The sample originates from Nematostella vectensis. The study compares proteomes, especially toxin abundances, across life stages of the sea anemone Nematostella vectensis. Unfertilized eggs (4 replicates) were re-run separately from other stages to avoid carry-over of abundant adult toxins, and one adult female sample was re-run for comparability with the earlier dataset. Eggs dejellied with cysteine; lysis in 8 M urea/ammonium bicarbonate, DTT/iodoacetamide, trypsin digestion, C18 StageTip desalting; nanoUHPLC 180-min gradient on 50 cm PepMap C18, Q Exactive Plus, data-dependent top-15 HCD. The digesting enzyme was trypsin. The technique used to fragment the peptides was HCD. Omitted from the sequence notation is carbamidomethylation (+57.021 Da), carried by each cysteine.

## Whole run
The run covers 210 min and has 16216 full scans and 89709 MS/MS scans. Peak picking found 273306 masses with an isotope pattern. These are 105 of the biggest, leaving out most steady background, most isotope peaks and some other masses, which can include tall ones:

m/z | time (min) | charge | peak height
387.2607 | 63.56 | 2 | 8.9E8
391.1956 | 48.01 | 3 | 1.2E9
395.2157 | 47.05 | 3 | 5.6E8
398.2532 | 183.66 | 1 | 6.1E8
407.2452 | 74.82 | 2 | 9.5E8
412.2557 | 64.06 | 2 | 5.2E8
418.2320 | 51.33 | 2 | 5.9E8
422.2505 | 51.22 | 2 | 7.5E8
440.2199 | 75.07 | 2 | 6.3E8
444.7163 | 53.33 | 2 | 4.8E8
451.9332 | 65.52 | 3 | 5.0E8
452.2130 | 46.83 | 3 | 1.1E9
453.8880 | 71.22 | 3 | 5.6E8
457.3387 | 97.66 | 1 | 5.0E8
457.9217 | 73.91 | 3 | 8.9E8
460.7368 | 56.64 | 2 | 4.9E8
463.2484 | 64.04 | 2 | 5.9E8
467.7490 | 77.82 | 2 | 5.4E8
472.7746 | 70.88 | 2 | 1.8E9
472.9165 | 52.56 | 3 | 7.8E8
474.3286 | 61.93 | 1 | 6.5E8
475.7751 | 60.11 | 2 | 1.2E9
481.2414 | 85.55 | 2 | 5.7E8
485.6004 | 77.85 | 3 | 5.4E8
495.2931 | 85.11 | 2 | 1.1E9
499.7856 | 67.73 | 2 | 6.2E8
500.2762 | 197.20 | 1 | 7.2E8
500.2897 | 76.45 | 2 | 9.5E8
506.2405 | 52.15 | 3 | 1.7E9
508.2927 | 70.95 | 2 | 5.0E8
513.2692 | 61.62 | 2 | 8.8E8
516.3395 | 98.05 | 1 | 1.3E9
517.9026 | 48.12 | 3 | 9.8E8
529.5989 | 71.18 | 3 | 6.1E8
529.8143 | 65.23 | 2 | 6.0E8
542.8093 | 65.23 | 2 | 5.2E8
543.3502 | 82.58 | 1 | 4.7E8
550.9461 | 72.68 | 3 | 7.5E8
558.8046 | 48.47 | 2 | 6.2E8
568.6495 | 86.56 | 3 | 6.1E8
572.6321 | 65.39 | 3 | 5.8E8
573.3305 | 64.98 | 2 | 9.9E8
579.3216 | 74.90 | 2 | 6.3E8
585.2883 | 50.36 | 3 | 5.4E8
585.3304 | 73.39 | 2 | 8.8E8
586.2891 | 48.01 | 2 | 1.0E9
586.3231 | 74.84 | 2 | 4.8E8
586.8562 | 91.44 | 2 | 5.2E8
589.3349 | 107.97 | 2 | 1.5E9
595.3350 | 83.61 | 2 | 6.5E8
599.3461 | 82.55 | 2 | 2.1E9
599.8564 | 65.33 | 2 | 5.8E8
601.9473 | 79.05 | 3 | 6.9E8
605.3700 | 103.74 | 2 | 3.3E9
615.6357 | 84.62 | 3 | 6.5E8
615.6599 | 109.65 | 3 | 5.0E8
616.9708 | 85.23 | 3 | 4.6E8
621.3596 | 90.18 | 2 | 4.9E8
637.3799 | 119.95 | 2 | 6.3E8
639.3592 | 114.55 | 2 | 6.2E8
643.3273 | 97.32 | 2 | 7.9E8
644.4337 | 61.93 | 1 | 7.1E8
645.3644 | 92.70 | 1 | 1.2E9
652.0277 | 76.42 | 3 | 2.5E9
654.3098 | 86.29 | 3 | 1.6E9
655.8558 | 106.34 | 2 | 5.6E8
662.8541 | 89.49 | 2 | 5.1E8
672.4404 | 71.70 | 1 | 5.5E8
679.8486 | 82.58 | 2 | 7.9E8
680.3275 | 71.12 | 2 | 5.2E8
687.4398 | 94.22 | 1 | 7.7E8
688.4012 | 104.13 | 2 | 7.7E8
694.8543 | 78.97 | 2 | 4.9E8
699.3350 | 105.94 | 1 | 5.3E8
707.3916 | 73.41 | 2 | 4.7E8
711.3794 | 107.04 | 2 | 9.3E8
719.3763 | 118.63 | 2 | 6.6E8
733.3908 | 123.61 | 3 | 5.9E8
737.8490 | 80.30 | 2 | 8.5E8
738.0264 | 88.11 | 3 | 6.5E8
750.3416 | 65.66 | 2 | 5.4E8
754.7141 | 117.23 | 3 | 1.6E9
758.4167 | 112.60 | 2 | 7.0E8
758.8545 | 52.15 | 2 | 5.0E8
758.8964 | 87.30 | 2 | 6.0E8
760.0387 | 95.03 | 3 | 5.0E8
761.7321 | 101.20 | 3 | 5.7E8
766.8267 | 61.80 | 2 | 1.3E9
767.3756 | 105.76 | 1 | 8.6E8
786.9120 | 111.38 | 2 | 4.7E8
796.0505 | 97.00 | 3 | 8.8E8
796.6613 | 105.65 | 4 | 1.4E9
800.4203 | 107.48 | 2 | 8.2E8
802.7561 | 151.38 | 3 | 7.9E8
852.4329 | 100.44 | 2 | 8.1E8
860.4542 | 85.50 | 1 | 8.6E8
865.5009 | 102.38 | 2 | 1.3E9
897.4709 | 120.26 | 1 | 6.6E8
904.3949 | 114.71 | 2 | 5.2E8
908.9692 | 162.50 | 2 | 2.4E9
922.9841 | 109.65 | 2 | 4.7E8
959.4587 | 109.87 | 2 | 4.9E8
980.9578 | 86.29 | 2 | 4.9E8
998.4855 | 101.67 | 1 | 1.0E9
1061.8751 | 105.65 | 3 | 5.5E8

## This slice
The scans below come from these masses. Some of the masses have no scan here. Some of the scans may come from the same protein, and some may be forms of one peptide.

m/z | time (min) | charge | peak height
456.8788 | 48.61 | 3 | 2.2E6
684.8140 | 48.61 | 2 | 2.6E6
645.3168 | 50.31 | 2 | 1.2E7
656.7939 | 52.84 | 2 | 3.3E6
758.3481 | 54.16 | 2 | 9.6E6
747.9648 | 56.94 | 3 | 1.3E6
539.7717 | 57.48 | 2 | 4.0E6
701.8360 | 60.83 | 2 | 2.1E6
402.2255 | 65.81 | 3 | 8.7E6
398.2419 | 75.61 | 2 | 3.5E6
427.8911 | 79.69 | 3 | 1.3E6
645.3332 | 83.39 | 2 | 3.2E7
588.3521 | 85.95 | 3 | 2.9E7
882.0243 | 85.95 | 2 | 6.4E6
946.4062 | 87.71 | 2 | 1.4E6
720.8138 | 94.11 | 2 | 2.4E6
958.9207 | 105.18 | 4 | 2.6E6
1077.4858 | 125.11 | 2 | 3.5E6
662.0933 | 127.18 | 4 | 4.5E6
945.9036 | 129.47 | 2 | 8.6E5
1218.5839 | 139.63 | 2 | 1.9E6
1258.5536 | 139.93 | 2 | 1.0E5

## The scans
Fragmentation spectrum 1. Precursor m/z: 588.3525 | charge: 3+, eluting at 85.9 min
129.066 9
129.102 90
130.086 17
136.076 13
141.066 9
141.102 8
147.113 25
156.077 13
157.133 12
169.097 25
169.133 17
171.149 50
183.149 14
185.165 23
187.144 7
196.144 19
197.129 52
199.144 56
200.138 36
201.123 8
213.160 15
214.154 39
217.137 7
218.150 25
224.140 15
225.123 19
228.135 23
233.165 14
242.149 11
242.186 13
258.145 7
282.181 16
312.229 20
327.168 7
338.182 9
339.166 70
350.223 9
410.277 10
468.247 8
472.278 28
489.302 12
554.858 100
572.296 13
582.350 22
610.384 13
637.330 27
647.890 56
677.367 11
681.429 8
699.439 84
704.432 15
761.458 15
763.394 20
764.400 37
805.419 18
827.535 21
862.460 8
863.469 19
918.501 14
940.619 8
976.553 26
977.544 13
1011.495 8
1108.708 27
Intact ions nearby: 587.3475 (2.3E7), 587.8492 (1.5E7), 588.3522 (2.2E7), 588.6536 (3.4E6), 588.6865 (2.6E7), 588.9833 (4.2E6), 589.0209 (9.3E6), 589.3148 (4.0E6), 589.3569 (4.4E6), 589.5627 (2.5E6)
Peak labels:
129.102 → y1-H2O
130.086 → y1-NH3
141.102 → internal PA-CO
147.113 → y1
169.097 → internal PA
200.138 → y2-H2O
201.123 → y2-NH3
214.154 → a2
218.150 → y2
224.140 → b2-H2O
225.123 → b2-NH3
228.135 → internal LN
242.149 → b2
242.186 → internal LK
282.181 → internal PAL
338.182 → b3-H2O
339.166 → b3-NH3
350.223 → y7++
410.277 → internal PALK
472.278 → y5-NH3
489.302 → y5
554.858 → y11++
582.350 → parent-H2O+++
637.330 → b6-H2O
647.890 → y13++
681.429 → y7-H2O
699.439 → y7
704.432 → y14++
761.458 → y15++
805.419 → b8-H2O
827.535 → y8
918.501 → b9-H2O
940.619 → y9
1108.708 → y11
Best match: QLNLGEPALKPLGTIAK (firm)
Source protein: Uncharacterized protein (NEMVEDRAFT_v1g217833, A7SUV6)

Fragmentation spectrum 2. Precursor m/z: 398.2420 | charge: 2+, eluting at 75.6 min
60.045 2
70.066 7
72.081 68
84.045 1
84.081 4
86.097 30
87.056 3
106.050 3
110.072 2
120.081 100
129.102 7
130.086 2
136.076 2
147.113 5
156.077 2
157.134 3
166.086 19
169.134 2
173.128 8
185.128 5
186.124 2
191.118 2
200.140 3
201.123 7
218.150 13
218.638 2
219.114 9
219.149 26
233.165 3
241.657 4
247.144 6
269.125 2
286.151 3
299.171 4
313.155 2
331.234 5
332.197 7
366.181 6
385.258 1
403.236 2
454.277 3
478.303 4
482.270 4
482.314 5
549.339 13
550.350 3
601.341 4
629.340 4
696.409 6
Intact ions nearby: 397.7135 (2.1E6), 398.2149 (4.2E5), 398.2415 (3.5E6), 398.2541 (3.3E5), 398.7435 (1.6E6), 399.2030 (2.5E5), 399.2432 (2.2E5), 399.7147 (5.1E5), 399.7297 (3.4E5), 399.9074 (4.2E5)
Peak labels:
72.081 → imm. V
84.081 → imm. K-NH3
86.097 → imm. L/I
120.081 → imm. F
129.102 → y1-H2O
130.086 → y1-NH3
147.113 → y1
157.134 → internal IA-CO
185.128 → internal IA
191.118 → internal FA-CO
200.140 → y2-H2O
201.123 → y2-NH3
218.150 → y2
219.114 → internal FA
219.149 → a2
247.144 → b2
331.234 → y3
332.197 → internal AFI
366.181 → internal FAF
403.236 → internal AFIA
478.303 → y4
549.339 → y5
696.409 → y6
Best match: VFAFIAK (firm)
Source protein: PID domain-containing protein (NEMVEDRAFT_v1g80887, A7RG70)

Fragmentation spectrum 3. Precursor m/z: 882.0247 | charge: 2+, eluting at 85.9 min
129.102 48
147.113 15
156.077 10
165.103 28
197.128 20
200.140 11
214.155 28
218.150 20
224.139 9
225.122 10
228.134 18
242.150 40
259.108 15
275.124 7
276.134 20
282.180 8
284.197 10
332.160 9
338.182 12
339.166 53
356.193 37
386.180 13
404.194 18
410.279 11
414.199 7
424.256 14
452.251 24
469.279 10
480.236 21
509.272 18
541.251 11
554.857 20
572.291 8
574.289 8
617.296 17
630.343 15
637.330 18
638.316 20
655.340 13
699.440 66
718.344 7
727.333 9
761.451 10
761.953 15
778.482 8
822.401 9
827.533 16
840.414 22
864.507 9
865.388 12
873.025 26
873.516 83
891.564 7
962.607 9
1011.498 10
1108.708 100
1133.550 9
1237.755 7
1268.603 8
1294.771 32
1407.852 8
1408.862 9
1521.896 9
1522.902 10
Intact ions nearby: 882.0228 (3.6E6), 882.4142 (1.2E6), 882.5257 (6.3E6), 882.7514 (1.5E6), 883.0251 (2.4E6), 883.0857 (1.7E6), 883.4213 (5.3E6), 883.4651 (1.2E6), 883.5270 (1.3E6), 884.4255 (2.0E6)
The same neutral mass as scan 1, in a different charge state and at about the same time. Shared peaks include that scan's b2, y1, y2, y7, y8, y11, y11++ and y15++.
Peak labels:
129.102 → y1-H2O
147.113 → y1
200.140 → y2-H2O
214.155 → a2
218.150 → y2
224.139 → b2-H2O
225.122 → b2-NH3
228.134 → internal LN
242.150 → b2
282.180 → internal PAL
338.182 → b3-H2O
339.166 → b3-NH3
356.193 → b3
410.279 → internal PALK
414.199 → internal NLGE
452.251 → b4-NH3
469.279 → b4
509.272 → b5-NH3
554.857 → y11++
637.330 → b6-H2O
638.316 → b6-NH3
655.340 → b6
699.440 → y7
761.451 → y15++
761.953 → y15++ isotope
827.533 → y8
873.025 → parent-H2O++
873.516 → parent-NH3++
1108.708 → y11
1237.755 → y12
1294.771 → y13
1407.852 → y14
1408.862 → y14 isotope
1521.896 → y15
1522.902 → y15 isotope
Best match: QLNLGEPALKPLGTIAK (firm)
Source protein: Uncharacterized protein (NEMVEDRAFT_v1g217833, A7SUV6)

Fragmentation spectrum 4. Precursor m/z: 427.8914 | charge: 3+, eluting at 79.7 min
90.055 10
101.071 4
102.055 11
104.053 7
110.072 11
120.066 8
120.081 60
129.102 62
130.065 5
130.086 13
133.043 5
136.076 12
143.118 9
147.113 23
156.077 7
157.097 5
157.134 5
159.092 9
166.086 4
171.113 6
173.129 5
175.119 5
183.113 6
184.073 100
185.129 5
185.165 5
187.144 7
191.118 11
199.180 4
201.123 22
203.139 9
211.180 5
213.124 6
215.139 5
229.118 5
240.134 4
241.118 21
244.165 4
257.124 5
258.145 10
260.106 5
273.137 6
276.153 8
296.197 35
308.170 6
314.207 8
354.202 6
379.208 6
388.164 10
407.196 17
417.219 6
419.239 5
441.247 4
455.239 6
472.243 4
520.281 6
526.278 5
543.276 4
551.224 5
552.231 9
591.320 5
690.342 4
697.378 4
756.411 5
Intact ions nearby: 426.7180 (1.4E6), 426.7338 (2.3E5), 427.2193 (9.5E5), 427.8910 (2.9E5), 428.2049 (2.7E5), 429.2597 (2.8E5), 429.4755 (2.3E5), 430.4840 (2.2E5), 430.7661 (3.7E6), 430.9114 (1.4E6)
Peak labels:
102.055 → imm. E
104.053 → imm. M
120.081 → imm. F
129.102 → y1-H2O
130.086 → y1-NH3
147.113 → y1
191.118 → a2
258.145 → y2-H2O
276.153 → y2
407.196 → y3
472.243 → internal KDLD
520.281 → y4
591.320 → y5
690.342 → b6
Best match: AFKDLDALMEK via the M+1 peak (firm)
Source protein: Vacuolar protein-sorting-associated protein 36 (NEMVEDRAFT_v1g87710, A7RNF5)

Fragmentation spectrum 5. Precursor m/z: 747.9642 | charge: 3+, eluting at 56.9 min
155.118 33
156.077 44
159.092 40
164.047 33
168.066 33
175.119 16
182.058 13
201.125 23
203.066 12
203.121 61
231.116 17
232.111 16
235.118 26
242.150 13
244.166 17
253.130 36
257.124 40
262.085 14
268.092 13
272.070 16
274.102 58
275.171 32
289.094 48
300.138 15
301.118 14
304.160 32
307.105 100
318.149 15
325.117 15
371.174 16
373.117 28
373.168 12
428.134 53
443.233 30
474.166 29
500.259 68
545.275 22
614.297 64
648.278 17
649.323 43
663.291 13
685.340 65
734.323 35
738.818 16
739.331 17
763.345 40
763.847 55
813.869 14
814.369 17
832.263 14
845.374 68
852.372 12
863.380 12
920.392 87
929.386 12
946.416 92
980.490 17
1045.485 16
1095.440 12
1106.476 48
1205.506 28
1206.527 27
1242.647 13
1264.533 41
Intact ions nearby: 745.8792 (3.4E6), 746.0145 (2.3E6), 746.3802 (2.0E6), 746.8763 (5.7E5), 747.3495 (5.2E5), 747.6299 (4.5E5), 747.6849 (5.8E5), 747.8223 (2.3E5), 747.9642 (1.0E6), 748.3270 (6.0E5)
Peak labels:
175.119 → y1
262.085 → a2
272.070 → b2-H2O
373.117 → internal PCD
443.233 → y4
474.166 → b4
500.259 → y5
614.297 → y6
685.340 → y7
832.263 → b7-H2O
845.374 → y8
929.386 → y9-NH3
946.416 → y9
1045.485 → y10
1205.506 → y11
Best match: ECSPCDTSVCVTCANGPNGR via the M+1 peak (firm)
Source protein: Uncharacterized protein (NEMVEDRAFT_v1g217833, A7SUV6)

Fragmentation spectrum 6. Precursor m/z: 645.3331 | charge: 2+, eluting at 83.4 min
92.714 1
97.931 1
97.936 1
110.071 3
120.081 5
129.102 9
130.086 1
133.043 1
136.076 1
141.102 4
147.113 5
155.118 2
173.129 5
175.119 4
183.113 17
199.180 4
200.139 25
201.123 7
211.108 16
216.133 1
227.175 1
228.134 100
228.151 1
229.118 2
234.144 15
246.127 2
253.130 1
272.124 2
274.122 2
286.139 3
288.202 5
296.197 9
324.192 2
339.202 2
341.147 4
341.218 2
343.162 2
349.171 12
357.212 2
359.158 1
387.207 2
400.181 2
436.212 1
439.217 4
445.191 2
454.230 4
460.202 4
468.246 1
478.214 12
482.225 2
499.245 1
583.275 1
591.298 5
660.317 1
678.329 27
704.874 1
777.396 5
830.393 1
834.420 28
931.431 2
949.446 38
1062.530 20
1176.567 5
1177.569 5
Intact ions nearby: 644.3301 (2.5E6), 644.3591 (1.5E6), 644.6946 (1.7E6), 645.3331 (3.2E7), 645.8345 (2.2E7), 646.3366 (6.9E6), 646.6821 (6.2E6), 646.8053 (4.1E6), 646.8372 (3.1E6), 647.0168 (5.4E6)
Peak labels:
129.102 → y1-H2O
130.086 → y1-NH3
147.113 → y1
173.129 → internal SI-CO
183.113 → internal SI-H2O
200.139 → a2
201.123 → internal SI
211.108 → b2-NH3
216.133 → y2-H2O
228.134 → b2
229.118 → internal ID
234.144 → y2
272.124 → internal DGV
286.139 → internal IDG
324.192 → b3-NH3
341.218 → b3
343.162 → internal NID
349.171 → y3
357.212 → internal GVSI
359.158 → internal DGVS
400.181 → internal NIDG
439.217 → b4-NH3
445.191 → internal SIED
460.202 → y4-H2O
478.214 → y4
591.298 → y5
660.317 → y6-H2O
678.329 → y6
777.396 → y7
834.420 → y8
931.431 → y9-H2O
949.446 → y9
1062.530 → y10
1176.567 → y11
1177.569 → y11 isotope
Best match: INIDGVSIEDSK (firm)
Source protein: PID domain-containing protein (NEMVEDRAFT_v1g80887, A7RG70)

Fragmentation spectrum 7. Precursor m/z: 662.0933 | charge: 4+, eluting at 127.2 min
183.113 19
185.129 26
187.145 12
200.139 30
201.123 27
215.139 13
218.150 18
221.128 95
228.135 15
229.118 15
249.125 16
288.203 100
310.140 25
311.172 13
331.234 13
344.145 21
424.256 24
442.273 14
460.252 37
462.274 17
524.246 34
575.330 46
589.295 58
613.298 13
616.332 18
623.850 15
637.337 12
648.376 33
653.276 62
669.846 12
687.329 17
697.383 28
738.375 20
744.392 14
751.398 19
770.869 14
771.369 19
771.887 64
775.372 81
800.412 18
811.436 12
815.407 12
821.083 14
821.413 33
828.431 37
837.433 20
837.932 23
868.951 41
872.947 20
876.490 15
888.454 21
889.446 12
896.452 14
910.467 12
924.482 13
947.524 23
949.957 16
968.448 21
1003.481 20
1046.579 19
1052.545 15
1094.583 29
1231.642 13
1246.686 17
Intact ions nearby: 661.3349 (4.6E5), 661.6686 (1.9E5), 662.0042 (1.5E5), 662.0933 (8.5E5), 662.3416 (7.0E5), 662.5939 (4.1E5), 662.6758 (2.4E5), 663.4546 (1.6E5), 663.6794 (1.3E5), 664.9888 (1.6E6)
Peak labels:
185.129 → b2
200.139 → y2-H2O
201.123 → y2-NH3
218.150 → y2
331.234 → y3
344.145 → internal LDD
462.274 → y4
616.332 → y11++
648.376 → y6
687.329 → b7
744.392 → y21+++
800.412 → b8
821.083 → y23+++
821.413 → y23+++ isotope
828.431 → y15-H2O++
837.433 → y15++
837.932 → y15++ isotope
872.947 → y16++
876.490 → y8
947.524 → y9
949.957 → b18++
1094.583 → y10
1231.642 → y11
Best match: ALDDKGSLTAEELAHFAEVSVMLAK (firm)
Source protein: Vacuolar protein-sorting-associated protein 36 (NEMVEDRAFT_v1g87710, A7RNF5)

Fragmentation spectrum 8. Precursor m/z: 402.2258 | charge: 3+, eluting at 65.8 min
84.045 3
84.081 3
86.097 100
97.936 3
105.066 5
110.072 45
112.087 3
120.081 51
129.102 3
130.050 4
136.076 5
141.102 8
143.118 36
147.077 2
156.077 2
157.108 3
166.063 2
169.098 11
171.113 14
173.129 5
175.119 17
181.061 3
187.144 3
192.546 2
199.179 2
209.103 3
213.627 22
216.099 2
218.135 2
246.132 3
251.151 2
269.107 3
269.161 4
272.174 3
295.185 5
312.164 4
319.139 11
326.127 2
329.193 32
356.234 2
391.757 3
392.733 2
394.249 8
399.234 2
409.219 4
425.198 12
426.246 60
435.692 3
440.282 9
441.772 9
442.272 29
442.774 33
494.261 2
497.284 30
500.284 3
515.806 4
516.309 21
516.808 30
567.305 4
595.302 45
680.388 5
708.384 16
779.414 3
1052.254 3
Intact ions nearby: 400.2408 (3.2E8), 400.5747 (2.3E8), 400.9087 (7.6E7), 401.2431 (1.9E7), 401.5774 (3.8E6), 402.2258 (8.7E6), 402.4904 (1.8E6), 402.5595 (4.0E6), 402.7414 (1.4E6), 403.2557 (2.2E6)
Peak labels:
86.097 → imm. L/I
110.072 → imm. H
112.087 → imm. R-NH3
141.102 → internal AP-CO
143.118 → internal LG-CO
157.108 → y1-H2O
169.098 → internal AP
171.113 → internal LG
175.119 → y1
213.627 → y4++
269.107 → b2
312.164 → y3-NH3
326.127 → b3
329.193 → y3
409.219 → y4-NH3
425.198 → b4
426.246 → y4
497.284 → y5
567.305 → a6
595.302 → b6
680.388 → a7
708.384 → b7
Best match: HMGVLGIAPPGR (firm)
Source protein: Thyroglobulin type-1 domain-containing protein (NEMVEDRAFT_v1g1387, A7S7C4)

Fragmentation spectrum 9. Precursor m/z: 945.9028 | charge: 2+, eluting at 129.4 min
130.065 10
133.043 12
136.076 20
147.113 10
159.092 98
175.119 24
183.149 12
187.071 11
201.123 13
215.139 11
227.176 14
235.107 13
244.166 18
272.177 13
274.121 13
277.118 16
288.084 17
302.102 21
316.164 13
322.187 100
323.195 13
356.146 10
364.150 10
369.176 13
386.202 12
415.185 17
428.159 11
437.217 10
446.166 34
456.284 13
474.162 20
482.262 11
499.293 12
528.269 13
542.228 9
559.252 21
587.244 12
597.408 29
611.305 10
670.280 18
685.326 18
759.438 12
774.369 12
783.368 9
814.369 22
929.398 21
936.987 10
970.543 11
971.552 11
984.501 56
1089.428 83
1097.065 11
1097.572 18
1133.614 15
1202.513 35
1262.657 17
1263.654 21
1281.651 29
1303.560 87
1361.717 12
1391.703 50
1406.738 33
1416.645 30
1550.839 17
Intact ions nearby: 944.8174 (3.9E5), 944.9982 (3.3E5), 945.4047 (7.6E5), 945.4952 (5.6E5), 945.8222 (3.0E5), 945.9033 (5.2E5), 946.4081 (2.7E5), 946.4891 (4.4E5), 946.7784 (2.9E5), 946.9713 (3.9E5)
Peak labels:
133.043 → imm. C(cam)
159.092 → imm. W
175.119 → y1
215.139 → internal LT
274.121 → internal IC
288.084 → b3
322.187 → y2
364.150 → internal TFD
437.217 → y3
446.166 → a4
474.162 → b4
559.252 → a5
587.244 → b5
670.280 → b6-H2O
685.326 → y5
783.368 → b7-H2O
814.369 → y6
929.398 → y7
1089.428 → y8
1202.513 → y9
1303.560 → y10
1416.645 → y11
Best match: GDDWLTICDETFDFR via the M+1 peak (firm)
Source protein: Uncharacterized protein (NEMVEDRAFT_v1g217833, A7SUV6)

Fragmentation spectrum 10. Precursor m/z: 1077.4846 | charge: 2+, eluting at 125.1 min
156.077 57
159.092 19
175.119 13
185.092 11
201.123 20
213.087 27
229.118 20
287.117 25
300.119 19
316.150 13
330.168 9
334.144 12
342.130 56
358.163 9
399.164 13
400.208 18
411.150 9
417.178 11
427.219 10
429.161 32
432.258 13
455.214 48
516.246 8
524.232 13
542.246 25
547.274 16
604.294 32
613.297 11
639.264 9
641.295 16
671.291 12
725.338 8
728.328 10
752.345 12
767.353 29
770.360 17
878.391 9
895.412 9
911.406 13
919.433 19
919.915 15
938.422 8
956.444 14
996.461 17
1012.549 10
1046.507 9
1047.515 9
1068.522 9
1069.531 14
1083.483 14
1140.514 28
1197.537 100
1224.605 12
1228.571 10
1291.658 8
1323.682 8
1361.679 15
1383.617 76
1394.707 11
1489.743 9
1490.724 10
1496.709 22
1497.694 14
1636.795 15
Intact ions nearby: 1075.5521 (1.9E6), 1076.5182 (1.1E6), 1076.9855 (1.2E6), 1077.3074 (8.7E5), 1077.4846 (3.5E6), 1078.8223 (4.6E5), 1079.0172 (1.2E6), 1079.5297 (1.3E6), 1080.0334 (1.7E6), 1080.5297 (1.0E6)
Peak labels:
156.077 → y1
159.092 → imm. W
185.092 → internal SP
201.123 → a2
213.087 → internal PD
229.118 → b2
287.117 → y2
300.119 → internal SPD
316.150 → b3
342.130 → internal PDE
358.163 → internal DEL
400.208 → y3
429.161 → internal ESPD
455.214 → internal PDEL
542.246 → y9++
547.274 → y4
604.294 → y5
639.264 → b6-H2O
641.295 → internal PDELW
752.345 → b7-H2O
767.353 → y6
770.360 → b7
878.391 → y7-NH3
895.412 → y7
938.422 → b8-H2O
956.444 → b8
996.461 → y8
1083.483 → y9
1140.514 → y10
1197.537 → y11
1383.617 → y12
1496.709 → y13
Best match: VESPDELWGGSTQYGFLMH via the M+1 peak (firm)
Source protein: Uncharacterized protein (NEMVEDRAFT_v1g162633, A7RTU8)

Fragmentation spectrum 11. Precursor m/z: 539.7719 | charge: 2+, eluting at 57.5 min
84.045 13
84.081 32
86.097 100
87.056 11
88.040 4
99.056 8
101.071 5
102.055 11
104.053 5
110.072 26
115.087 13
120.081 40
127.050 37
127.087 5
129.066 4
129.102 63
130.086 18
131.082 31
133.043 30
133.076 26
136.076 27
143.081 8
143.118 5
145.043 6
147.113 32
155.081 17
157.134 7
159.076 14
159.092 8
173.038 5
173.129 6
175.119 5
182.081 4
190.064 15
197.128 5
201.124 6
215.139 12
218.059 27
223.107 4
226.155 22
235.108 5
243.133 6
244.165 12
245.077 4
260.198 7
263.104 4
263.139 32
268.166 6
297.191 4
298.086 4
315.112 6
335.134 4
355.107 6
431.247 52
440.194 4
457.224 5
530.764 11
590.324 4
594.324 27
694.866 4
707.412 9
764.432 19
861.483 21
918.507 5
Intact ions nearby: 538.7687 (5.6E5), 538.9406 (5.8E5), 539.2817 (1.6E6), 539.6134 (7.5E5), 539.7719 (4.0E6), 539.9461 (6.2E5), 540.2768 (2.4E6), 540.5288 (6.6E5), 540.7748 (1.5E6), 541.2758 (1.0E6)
Peak labels:
84.081 → imm. K-NH3
86.097 → imm. L/I
87.056 → imm. N
127.087 → internal GP-CO
129.102 → y1-H2O
130.086 → y1-NH3
133.043 → a1
136.076 → imm. Y
147.113 → y1
155.081 → internal GP
190.064 → a2
218.059 → b2
260.198 → y2
268.166 → internal PGL
315.112 → b3
335.134 → internal YGN
431.247 → y8++
530.764 → parent-H2O++
594.324 → y5
707.412 → y6
764.432 → y7
861.483 → y8
918.507 → y9
Best match: CGPGLYGNIK (firm)
Source protein: Uncharacterized protein (NEMVEDRAFT_v1g217833, A7SUV6)

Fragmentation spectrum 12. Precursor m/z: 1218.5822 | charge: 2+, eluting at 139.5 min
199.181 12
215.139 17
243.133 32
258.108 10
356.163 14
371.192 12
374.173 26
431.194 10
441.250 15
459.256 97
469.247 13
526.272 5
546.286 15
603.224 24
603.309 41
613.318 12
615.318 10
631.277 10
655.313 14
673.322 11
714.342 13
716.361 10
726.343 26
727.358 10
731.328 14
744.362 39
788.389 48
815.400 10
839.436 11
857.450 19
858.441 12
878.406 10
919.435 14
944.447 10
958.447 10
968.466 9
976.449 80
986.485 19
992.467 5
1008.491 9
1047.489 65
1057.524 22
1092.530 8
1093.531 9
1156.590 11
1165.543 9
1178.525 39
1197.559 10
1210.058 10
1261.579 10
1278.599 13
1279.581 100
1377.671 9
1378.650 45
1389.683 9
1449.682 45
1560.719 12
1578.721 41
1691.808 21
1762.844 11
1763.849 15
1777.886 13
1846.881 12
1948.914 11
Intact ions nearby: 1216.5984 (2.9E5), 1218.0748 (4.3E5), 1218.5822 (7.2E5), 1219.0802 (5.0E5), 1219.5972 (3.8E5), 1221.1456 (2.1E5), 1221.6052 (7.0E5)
Peak labels:
215.139 → a2
243.133 → b2
258.108 → internal GEA
356.163 → b3-H2O
371.192 → internal LGEA
374.173 → b3
431.194 → internal MLGE
441.250 → y4-H2O
459.256 → y4
469.247 → b4-H2O
526.272 → b5-H2O
546.286 → y5
603.309 → y6
655.313 → b6-H2O
673.322 → b6
714.342 → y7-NH3
716.361 → a7
726.343 → b7-H2O
744.362 → b7
788.389 → y8
839.436 → b8-H2O
857.450 → b8
919.435 → y9
958.447 → y10-H2O
968.466 → b9-H2O
976.449 → y10
986.485 → b9
1047.489 → y11
1057.524 → b10
1156.590 → b11
1178.525 → y12
1279.581 → y13
1378.650 → y14
1449.682 → y15
1560.719 → y16-H2O
1578.721 → y16
1691.808 → y17
1762.844 → y18
1763.849 → y18 isotope
1948.914 → y20
Best match: ELMLGEALEAVTMAGMGQGSPSQK via the M+1 peak (firm)
Source protein: Uncharacterized protein (NEMVEDRAFT_v1g217833, A7SUV6)

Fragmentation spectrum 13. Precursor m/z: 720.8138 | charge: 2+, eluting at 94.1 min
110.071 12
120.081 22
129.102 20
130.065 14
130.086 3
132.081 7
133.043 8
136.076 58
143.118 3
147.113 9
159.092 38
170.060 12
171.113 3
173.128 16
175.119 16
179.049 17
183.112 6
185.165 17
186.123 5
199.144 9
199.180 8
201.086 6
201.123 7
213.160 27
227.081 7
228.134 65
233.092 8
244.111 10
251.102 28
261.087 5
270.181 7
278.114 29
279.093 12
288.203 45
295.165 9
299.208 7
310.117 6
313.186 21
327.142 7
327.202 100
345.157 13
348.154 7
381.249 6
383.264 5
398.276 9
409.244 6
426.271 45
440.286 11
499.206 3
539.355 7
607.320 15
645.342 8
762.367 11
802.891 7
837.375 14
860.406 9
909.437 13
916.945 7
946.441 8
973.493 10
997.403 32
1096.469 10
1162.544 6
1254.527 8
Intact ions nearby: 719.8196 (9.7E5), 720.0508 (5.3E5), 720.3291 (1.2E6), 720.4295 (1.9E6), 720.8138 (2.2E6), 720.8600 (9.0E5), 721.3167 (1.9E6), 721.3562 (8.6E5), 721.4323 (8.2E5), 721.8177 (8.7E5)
Peak labels:
120.081 → imm. F
133.043 → imm. C(cam)
159.092 → imm. W
175.119 → y1
244.111 → b2
288.203 → y2
327.142 → b3-H2O
345.157 → b3
499.206 → y8++
607.320 → y5
837.375 → y7
997.403 → y8
1096.469 → y9
Best match: WGTVCDDGFDLR (firm)
Source protein: Uncharacterized protein (NEMVEDRAFT_v1g217833, A7SUV6)

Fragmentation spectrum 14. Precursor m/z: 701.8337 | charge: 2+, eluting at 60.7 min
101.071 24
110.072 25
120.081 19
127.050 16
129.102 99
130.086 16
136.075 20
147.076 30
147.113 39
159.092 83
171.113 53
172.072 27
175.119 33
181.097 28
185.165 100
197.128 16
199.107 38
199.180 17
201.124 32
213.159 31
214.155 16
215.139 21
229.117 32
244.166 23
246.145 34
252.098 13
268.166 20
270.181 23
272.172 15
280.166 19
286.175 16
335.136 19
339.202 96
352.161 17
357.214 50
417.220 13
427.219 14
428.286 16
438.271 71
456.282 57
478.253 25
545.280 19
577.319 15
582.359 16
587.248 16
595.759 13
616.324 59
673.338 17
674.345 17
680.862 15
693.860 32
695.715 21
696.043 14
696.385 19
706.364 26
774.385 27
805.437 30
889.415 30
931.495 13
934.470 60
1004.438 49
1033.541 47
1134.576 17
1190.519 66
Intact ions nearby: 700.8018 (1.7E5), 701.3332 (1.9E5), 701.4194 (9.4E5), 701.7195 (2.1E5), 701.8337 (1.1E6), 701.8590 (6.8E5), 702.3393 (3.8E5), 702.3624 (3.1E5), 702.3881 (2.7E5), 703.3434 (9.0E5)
Peak labels:
101.071 → imm. Q
159.092 → imm. W
175.119 → y1
185.165 → a2
213.159 → b2
417.220 → y3
545.280 → y4
587.248 → y9-NH3++
595.759 → y9++
673.338 → y5
774.385 → y6
889.415 → y7
1004.438 → y8
1190.519 → y9
Best match: VIWDDTQQQNR (good)
Source protein: Vacuolar protein-sorting-associated protein 36 (NEMVEDRAFT_v1g87710, A7RNF5)
Likely co-fragmented peptide: GNPTVEVEVTTEK, 2+, precursor 701.86. Ions: y1 147.113, b2 172.072, y4 478.253, y5 577.319, y6 706.364, y8 934.470, y9 1033.541

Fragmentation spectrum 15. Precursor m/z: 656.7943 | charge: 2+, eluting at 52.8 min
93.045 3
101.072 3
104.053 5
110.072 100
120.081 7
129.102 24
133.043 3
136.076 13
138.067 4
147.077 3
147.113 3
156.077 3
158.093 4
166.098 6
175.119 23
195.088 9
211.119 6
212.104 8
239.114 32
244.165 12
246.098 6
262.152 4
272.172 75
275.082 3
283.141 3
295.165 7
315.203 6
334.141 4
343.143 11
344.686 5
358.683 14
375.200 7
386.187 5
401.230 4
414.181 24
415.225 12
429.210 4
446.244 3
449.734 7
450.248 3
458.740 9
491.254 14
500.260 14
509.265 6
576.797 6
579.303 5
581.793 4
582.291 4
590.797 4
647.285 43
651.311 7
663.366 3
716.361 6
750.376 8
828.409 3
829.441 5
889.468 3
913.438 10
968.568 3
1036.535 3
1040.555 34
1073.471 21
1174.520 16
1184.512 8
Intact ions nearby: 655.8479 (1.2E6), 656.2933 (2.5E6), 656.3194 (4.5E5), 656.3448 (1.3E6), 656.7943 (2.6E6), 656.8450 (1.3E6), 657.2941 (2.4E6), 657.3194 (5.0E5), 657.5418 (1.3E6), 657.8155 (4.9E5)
Peak labels:
110.072 → imm. H
120.081 → imm. F
133.043 → imm. C(cam)
136.076 → imm. Y
158.093 → y1-NH3
175.119 → y1
211.119 → a2
239.114 → b2
375.200 → y3
647.285 → parent-H2O++
651.311 → y5
750.376 → y6
913.438 → y7
1073.471 → y8
1174.520 → y9
Best match: HTCYVFEAER via the M+1 peak (firm)
Source protein: PID domain-containing protein (NEMVEDRAFT_v1g80887, A7RG70)

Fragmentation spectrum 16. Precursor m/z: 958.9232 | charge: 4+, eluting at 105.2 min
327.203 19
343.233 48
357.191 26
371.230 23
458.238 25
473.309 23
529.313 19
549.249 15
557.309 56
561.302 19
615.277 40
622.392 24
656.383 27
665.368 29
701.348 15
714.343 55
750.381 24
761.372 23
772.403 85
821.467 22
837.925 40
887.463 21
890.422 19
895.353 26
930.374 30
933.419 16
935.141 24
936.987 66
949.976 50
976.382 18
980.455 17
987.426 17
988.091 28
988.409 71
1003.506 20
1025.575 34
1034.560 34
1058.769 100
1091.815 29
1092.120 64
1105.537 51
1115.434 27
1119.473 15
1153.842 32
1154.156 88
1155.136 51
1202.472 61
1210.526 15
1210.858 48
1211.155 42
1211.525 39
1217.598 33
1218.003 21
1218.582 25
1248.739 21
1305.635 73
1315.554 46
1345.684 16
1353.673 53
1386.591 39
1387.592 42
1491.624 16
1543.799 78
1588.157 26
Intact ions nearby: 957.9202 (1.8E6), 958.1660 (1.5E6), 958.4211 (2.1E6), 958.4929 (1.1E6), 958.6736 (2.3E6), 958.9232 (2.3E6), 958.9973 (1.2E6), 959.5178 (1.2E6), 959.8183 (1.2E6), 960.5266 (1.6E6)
Peak labels:
343.233 → a4
357.191 → internal GLW
371.230 → b4
458.238 → internal TGLW
529.313 → a5
549.249 → y4
557.309 → b5
656.383 → b6
895.353 → y6
988.091 → y24+++
1058.769 → y26+++
1115.434 → y8
1202.472 → y9
1210.526 → y30+++
1210.858 → y30+++ isotope
1315.554 → y10
1386.591 → y11
1387.592 → y11 isotope
Best match: VTGLWVPDCRPDGSYESVQCHALSGYCWCVDR via the M+3 peak (fair) / VTGLWVPDCRPDGSYESVQ[Deamidated]CHALSGYCWCVDR via the M+2 peak (speculative)
The 1 Da shift has two readings: isotope or deamidation.
Source protein: Thyroglobulin type-1 domain-containing protein (NEMVEDRAFT_v1g1387, A7S7C4)

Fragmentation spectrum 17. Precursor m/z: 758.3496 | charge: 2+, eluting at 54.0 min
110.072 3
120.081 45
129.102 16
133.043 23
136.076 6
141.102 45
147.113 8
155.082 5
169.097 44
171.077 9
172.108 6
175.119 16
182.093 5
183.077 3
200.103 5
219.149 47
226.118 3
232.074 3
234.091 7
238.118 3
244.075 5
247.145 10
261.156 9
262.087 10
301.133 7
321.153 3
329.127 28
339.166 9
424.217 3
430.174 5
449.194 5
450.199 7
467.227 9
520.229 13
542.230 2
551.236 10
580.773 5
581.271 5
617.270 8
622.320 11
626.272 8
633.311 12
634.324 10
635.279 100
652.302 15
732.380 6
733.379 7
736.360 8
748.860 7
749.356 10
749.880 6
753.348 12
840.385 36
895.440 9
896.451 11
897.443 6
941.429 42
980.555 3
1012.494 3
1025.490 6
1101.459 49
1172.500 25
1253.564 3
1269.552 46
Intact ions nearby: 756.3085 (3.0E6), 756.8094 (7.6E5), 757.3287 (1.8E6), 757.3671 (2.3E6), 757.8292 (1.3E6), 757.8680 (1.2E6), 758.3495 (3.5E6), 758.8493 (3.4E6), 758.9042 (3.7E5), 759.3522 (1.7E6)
Peak labels:
120.081 → imm. F
133.043 → imm. C(cam)
136.076 → imm. Y
141.102 → internal PA-CO
169.097 → internal PA
175.119 → y1
219.149 → a2
232.074 → internal AC
234.091 → internal CT-CO
244.075 → internal CT-H2O
247.145 → b2
262.087 → internal CT
329.127 → internal PAC
430.174 → internal PACT
450.199 → y3-NH3
467.227 → y3
542.230 → y9-H2O++
551.236 → y9++
626.272 → y11-H2O++
635.279 → y11++
652.302 → y5
753.348 → y6
840.385 → y7
941.429 → y8
1101.459 → y9
1172.500 → y10
1269.552 → y11
Best match: FVPACTSTGQYER (firm)
Source protein: Thyroglobulin type-1 domain-containing protein (NEMVEDRAFT_v1g1387, A7S7C4)

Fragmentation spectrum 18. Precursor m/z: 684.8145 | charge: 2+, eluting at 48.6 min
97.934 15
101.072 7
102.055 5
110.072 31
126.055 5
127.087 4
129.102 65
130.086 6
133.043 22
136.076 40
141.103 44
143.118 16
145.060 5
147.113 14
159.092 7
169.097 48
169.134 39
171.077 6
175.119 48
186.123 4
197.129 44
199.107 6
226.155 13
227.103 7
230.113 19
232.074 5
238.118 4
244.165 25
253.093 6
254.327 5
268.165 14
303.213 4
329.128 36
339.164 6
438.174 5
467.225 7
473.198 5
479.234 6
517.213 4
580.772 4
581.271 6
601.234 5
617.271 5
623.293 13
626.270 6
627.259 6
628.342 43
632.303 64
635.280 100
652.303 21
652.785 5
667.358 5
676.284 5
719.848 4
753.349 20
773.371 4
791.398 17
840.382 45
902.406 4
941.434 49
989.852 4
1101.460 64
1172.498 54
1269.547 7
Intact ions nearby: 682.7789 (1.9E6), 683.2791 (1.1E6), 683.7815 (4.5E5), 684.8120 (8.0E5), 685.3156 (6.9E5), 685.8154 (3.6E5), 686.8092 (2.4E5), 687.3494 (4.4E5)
Against scan 17, the neutral mass is about 147.07 Da lighter. Shared peaks include scan 17's y5, y6, y7, y8, y9, y10, y11 and y11++.
Peak labels:
101.072 → imm. Q
102.055 → imm. E
133.043 → imm. C(cam)
136.076 → imm. Y
141.103 → internal PA-CO
169.097 → internal PA
169.134 → a2
175.119 → y1
197.129 → b2
232.074 → internal AC
268.165 → b3
329.128 → internal PAC
467.225 → y3
626.270 → y11-H2O++
635.280 → y11++
652.303 → y5
753.349 → y6
840.382 → y7
902.406 → b9
941.434 → y8
1101.460 → y9
1172.498 → y10
1269.547 → y11
Best match: VPACTSTGQYER (firm)
Source protein: Thyroglobulin type-1 domain-containing protein (NEMVEDRAFT_v1g1387, A7S7C4)

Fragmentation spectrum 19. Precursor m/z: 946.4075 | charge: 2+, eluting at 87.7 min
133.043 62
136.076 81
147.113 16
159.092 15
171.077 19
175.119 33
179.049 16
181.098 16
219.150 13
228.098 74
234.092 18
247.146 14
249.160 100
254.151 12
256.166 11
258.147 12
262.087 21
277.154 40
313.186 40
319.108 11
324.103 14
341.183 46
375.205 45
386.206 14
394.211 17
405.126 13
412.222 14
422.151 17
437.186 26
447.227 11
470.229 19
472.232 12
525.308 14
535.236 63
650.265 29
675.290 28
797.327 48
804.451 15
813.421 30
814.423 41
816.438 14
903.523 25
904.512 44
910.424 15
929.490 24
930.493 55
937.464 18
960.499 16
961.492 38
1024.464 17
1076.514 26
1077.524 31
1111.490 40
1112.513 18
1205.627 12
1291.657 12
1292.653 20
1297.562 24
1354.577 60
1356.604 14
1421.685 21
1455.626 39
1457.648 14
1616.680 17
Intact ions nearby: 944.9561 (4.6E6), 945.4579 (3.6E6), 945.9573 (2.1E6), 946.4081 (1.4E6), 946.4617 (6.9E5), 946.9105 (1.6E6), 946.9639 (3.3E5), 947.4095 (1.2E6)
Peak labels:
133.043 → imm. C(cam)
136.076 → imm. Y
147.113 → y1
249.160 → a2
277.154 → b2
319.108 → internal CTG
375.205 → y3
437.186 → b3
535.236 → y4
650.265 → y5
797.327 → y6
910.424 → y7
1024.464 → y8
1111.490 → y9
1297.562 → y11
1354.577 → y12
1455.626 → y13
Best match: LYCTGGESNIFDCPMK (firm)
Source protein: Uncharacterized protein (NEMVEDRAFT_v1g217833, A7SUV6)

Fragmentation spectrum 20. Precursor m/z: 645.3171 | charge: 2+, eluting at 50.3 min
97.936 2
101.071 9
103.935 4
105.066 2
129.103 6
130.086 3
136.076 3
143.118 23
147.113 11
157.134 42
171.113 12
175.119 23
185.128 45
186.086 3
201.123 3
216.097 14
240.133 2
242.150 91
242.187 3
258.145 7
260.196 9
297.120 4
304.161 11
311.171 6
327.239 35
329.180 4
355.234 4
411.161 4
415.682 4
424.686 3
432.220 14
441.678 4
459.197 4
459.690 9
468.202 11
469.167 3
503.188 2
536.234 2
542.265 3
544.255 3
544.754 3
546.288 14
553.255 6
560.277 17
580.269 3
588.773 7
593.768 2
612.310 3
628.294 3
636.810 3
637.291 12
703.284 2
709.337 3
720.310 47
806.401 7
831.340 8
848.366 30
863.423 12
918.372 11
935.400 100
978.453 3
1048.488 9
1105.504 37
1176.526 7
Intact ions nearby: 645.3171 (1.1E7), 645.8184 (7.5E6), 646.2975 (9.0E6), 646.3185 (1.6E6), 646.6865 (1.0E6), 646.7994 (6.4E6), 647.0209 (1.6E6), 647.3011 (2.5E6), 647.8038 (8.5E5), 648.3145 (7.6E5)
Peak labels:
101.071 → imm. Q
143.118 → internal GL-CO
157.134 → a2
171.113 → internal GL
175.119 → y1
185.128 → b2
201.123 → internal LS
216.097 → internal SQ
240.133 → internal GLS-H2O
242.150 → b3
258.145 → internal GLS
304.161 → y2
311.171 → internal LSQ-H2O
327.239 → a4
329.180 → internal LSQ
355.234 → b4
415.682 → y6-H2O++
424.686 → y6++
432.220 → y3
459.197 → y7-H2O++
459.690 → y7-NH3++
468.202 → y7++
542.265 → y4-H2O
544.255 → y9-H2O++
544.754 → y9-H2O++ isotope
553.255 → y9++
560.277 → y4
580.269 → y10-NH3++
588.773 → y10++
636.810 → parent-NH3++
703.284 → y5-NH3
720.310 → y5
831.340 → y6-NH3
848.366 → y6
918.372 → y7-NH3
935.400 → y7
1048.488 → y8
1105.504 → y9
1176.526 → y10
Best match: LAGLSQCQQER (firm)
Source protein: Thyroglobulin type-1 domain-containing protein (NEMVEDRAFT_v1g1387, A7S7C4)

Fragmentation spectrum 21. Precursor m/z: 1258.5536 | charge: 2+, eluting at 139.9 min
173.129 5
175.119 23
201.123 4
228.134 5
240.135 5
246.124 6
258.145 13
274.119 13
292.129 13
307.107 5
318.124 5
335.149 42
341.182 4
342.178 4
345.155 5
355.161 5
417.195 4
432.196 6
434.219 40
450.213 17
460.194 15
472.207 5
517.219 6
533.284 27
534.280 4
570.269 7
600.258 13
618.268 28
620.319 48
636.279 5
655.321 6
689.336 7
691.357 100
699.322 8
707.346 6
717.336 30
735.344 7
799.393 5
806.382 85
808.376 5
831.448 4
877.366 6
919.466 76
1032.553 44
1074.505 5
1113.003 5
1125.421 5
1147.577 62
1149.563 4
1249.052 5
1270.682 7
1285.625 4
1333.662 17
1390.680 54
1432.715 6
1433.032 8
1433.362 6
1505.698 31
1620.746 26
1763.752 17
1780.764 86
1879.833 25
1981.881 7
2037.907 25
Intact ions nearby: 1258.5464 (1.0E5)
Peak labels:
173.129 → internal TV-CO
175.119 → y1
201.123 → internal TV
240.135 → internal GTV-H2O
258.145 → internal GTV
274.119 → b3-H2O
292.129 → b3
318.124 → y2-NH3
335.149 → y2
345.155 → internal WGT
417.195 → y3-NH3
434.219 → y3
460.194 → b4-H2O
517.219 → b5-H2O
533.284 → y4
618.268 → b6-H2O
620.319 → y5
636.279 → b6
691.357 → y6
717.336 → b7-H2O
735.344 → b7
806.382 → y7
877.366 → b8-H2O
919.466 → y8
1032.553 → y9
1125.421 → b10
1147.577 → y10
1249.052 → parent-H2O++
1333.662 → y11
1390.680 → y12
1505.698 → y13
1620.746 → y14
1763.752 → y15-NH3
1780.764 → y15
1879.833 → y16
2037.907 → y18
Best match: FGSWGTVCDDGWDILDASVVCR via the M+1 peak (firm)
Source protein: Uncharacterized protein (NEMVEDRAFT_v1g217833, A7SUV6)

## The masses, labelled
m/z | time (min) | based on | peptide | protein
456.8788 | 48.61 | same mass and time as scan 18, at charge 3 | VPACTSTGQYER | Thyroglobulin type-1 domain-containing protein (A7S7C4)
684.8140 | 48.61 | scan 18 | VPACTSTGQYER | Thyroglobulin type-1 domain-containing protein (A7S7C4)
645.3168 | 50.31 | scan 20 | LAGLSQCQQER | Thyroglobulin type-1 domain-containing protein (A7S7C4)
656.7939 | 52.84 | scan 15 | HTCYVFEAER via the M+1 peak | PID domain-containing protein (A7RG70)
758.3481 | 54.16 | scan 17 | FVPACTSTGQYER | Thyroglobulin type-1 domain-containing protein (A7S7C4)
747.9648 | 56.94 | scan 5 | ECSPCDTSVCVTCANGPNGR via the M+1 peak | Uncharacterized protein (A7SUV6)
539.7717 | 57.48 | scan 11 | CGPGLYGNIK | Uncharacterized protein (A7SUV6)
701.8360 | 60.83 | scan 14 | VIWDDTQQQNR | Vacuolar protein-sorting-associated protein 36 (A7RNF5)
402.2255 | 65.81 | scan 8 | HMGVLGIAPPGR | Thyroglobulin type-1 domain-containing protein (A7S7C4)
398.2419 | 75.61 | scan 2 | VFAFIAK | PID domain-containing protein (A7RG70)
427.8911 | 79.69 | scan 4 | AFKDLDALMEK via the M+1 peak | Vacuolar protein-sorting-associated protein 36 (A7RNF5)
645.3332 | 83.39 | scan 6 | INIDGVSIEDSK | PID domain-containing protein (A7RG70)
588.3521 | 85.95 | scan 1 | QLNLGEPALKPLGTIAK | Uncharacterized protein (A7SUV6)
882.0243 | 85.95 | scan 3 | QLNLGEPALKPLGTIAK | Uncharacterized protein (A7SUV6)
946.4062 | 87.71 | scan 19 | LYCTGGESNIFDCPMK | Uncharacterized protein (A7SUV6)
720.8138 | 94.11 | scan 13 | WGTVCDDGFDLR | Uncharacterized protein (A7SUV6)
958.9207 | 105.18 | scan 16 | VTGLWVPDCRPDGSYESVQCHALSGYCWCVDR via the M+3 peak (uncertain) | Thyroglobulin type-1 domain-containing protein (A7S7C4)
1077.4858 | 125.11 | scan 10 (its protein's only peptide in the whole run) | VESPDELWGGSTQYGFLMH via the M+1 peak | Uncharacterized protein (A7RTU8) (rests on one peptide)
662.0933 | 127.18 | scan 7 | ALDDKGSLTAEELAHFAEVSVMLAK | Vacuolar protein-sorting-associated protein 36 (A7RNF5)
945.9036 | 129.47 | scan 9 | GDDWLTICDETFDFR via the M+1 peak | Uncharacterized protein (A7SUV6)
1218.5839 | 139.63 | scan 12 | ELMLGEALEAVTMAGMGQGSPSQK via the M+1 peak | Uncharacterized protein (A7SUV6)
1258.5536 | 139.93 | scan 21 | FGSWGTVCDDGWDILDASVVCR via the M+1 peak | Uncharacterized protein (A7SUV6)

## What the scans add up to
- Scans 1, 3, 5, 9, 11, 12, 13, 19 and 21: 8 peptides of Uncharacterized protein (NEMVEDRAFT_v1g217833, A7SUV6). These scans cover residues 69-78, 151-196, 375-389, 424-439, 533-552, 697-713 and 941-952 of its 1002 residues.
- Scans 2, 6 and 15: 3 peptides of PID domain-containing protein (NEMVEDRAFT_v1g80887, A7RG70). These scans cover residues 48-59, 84-90 and 97-106 of its 131 residues.
- Scans 4, 7 and 14: 3 peptides of Vacuolar protein-sorting-associated protein 36 (NEMVEDRAFT_v1g87710, A7RNF5). These scans cover residues 52-62, 183-193 and 336-360 of its 393 residues.
- Scans 8, 16, 17, 18 and 20: 5 peptides of Thyroglobulin type-1 domain-containing protein (NEMVEDRAFT_v1g1387, A7S7C4). These scans cover residues 1-32, 123-133 and 136-160 of its 191 residues.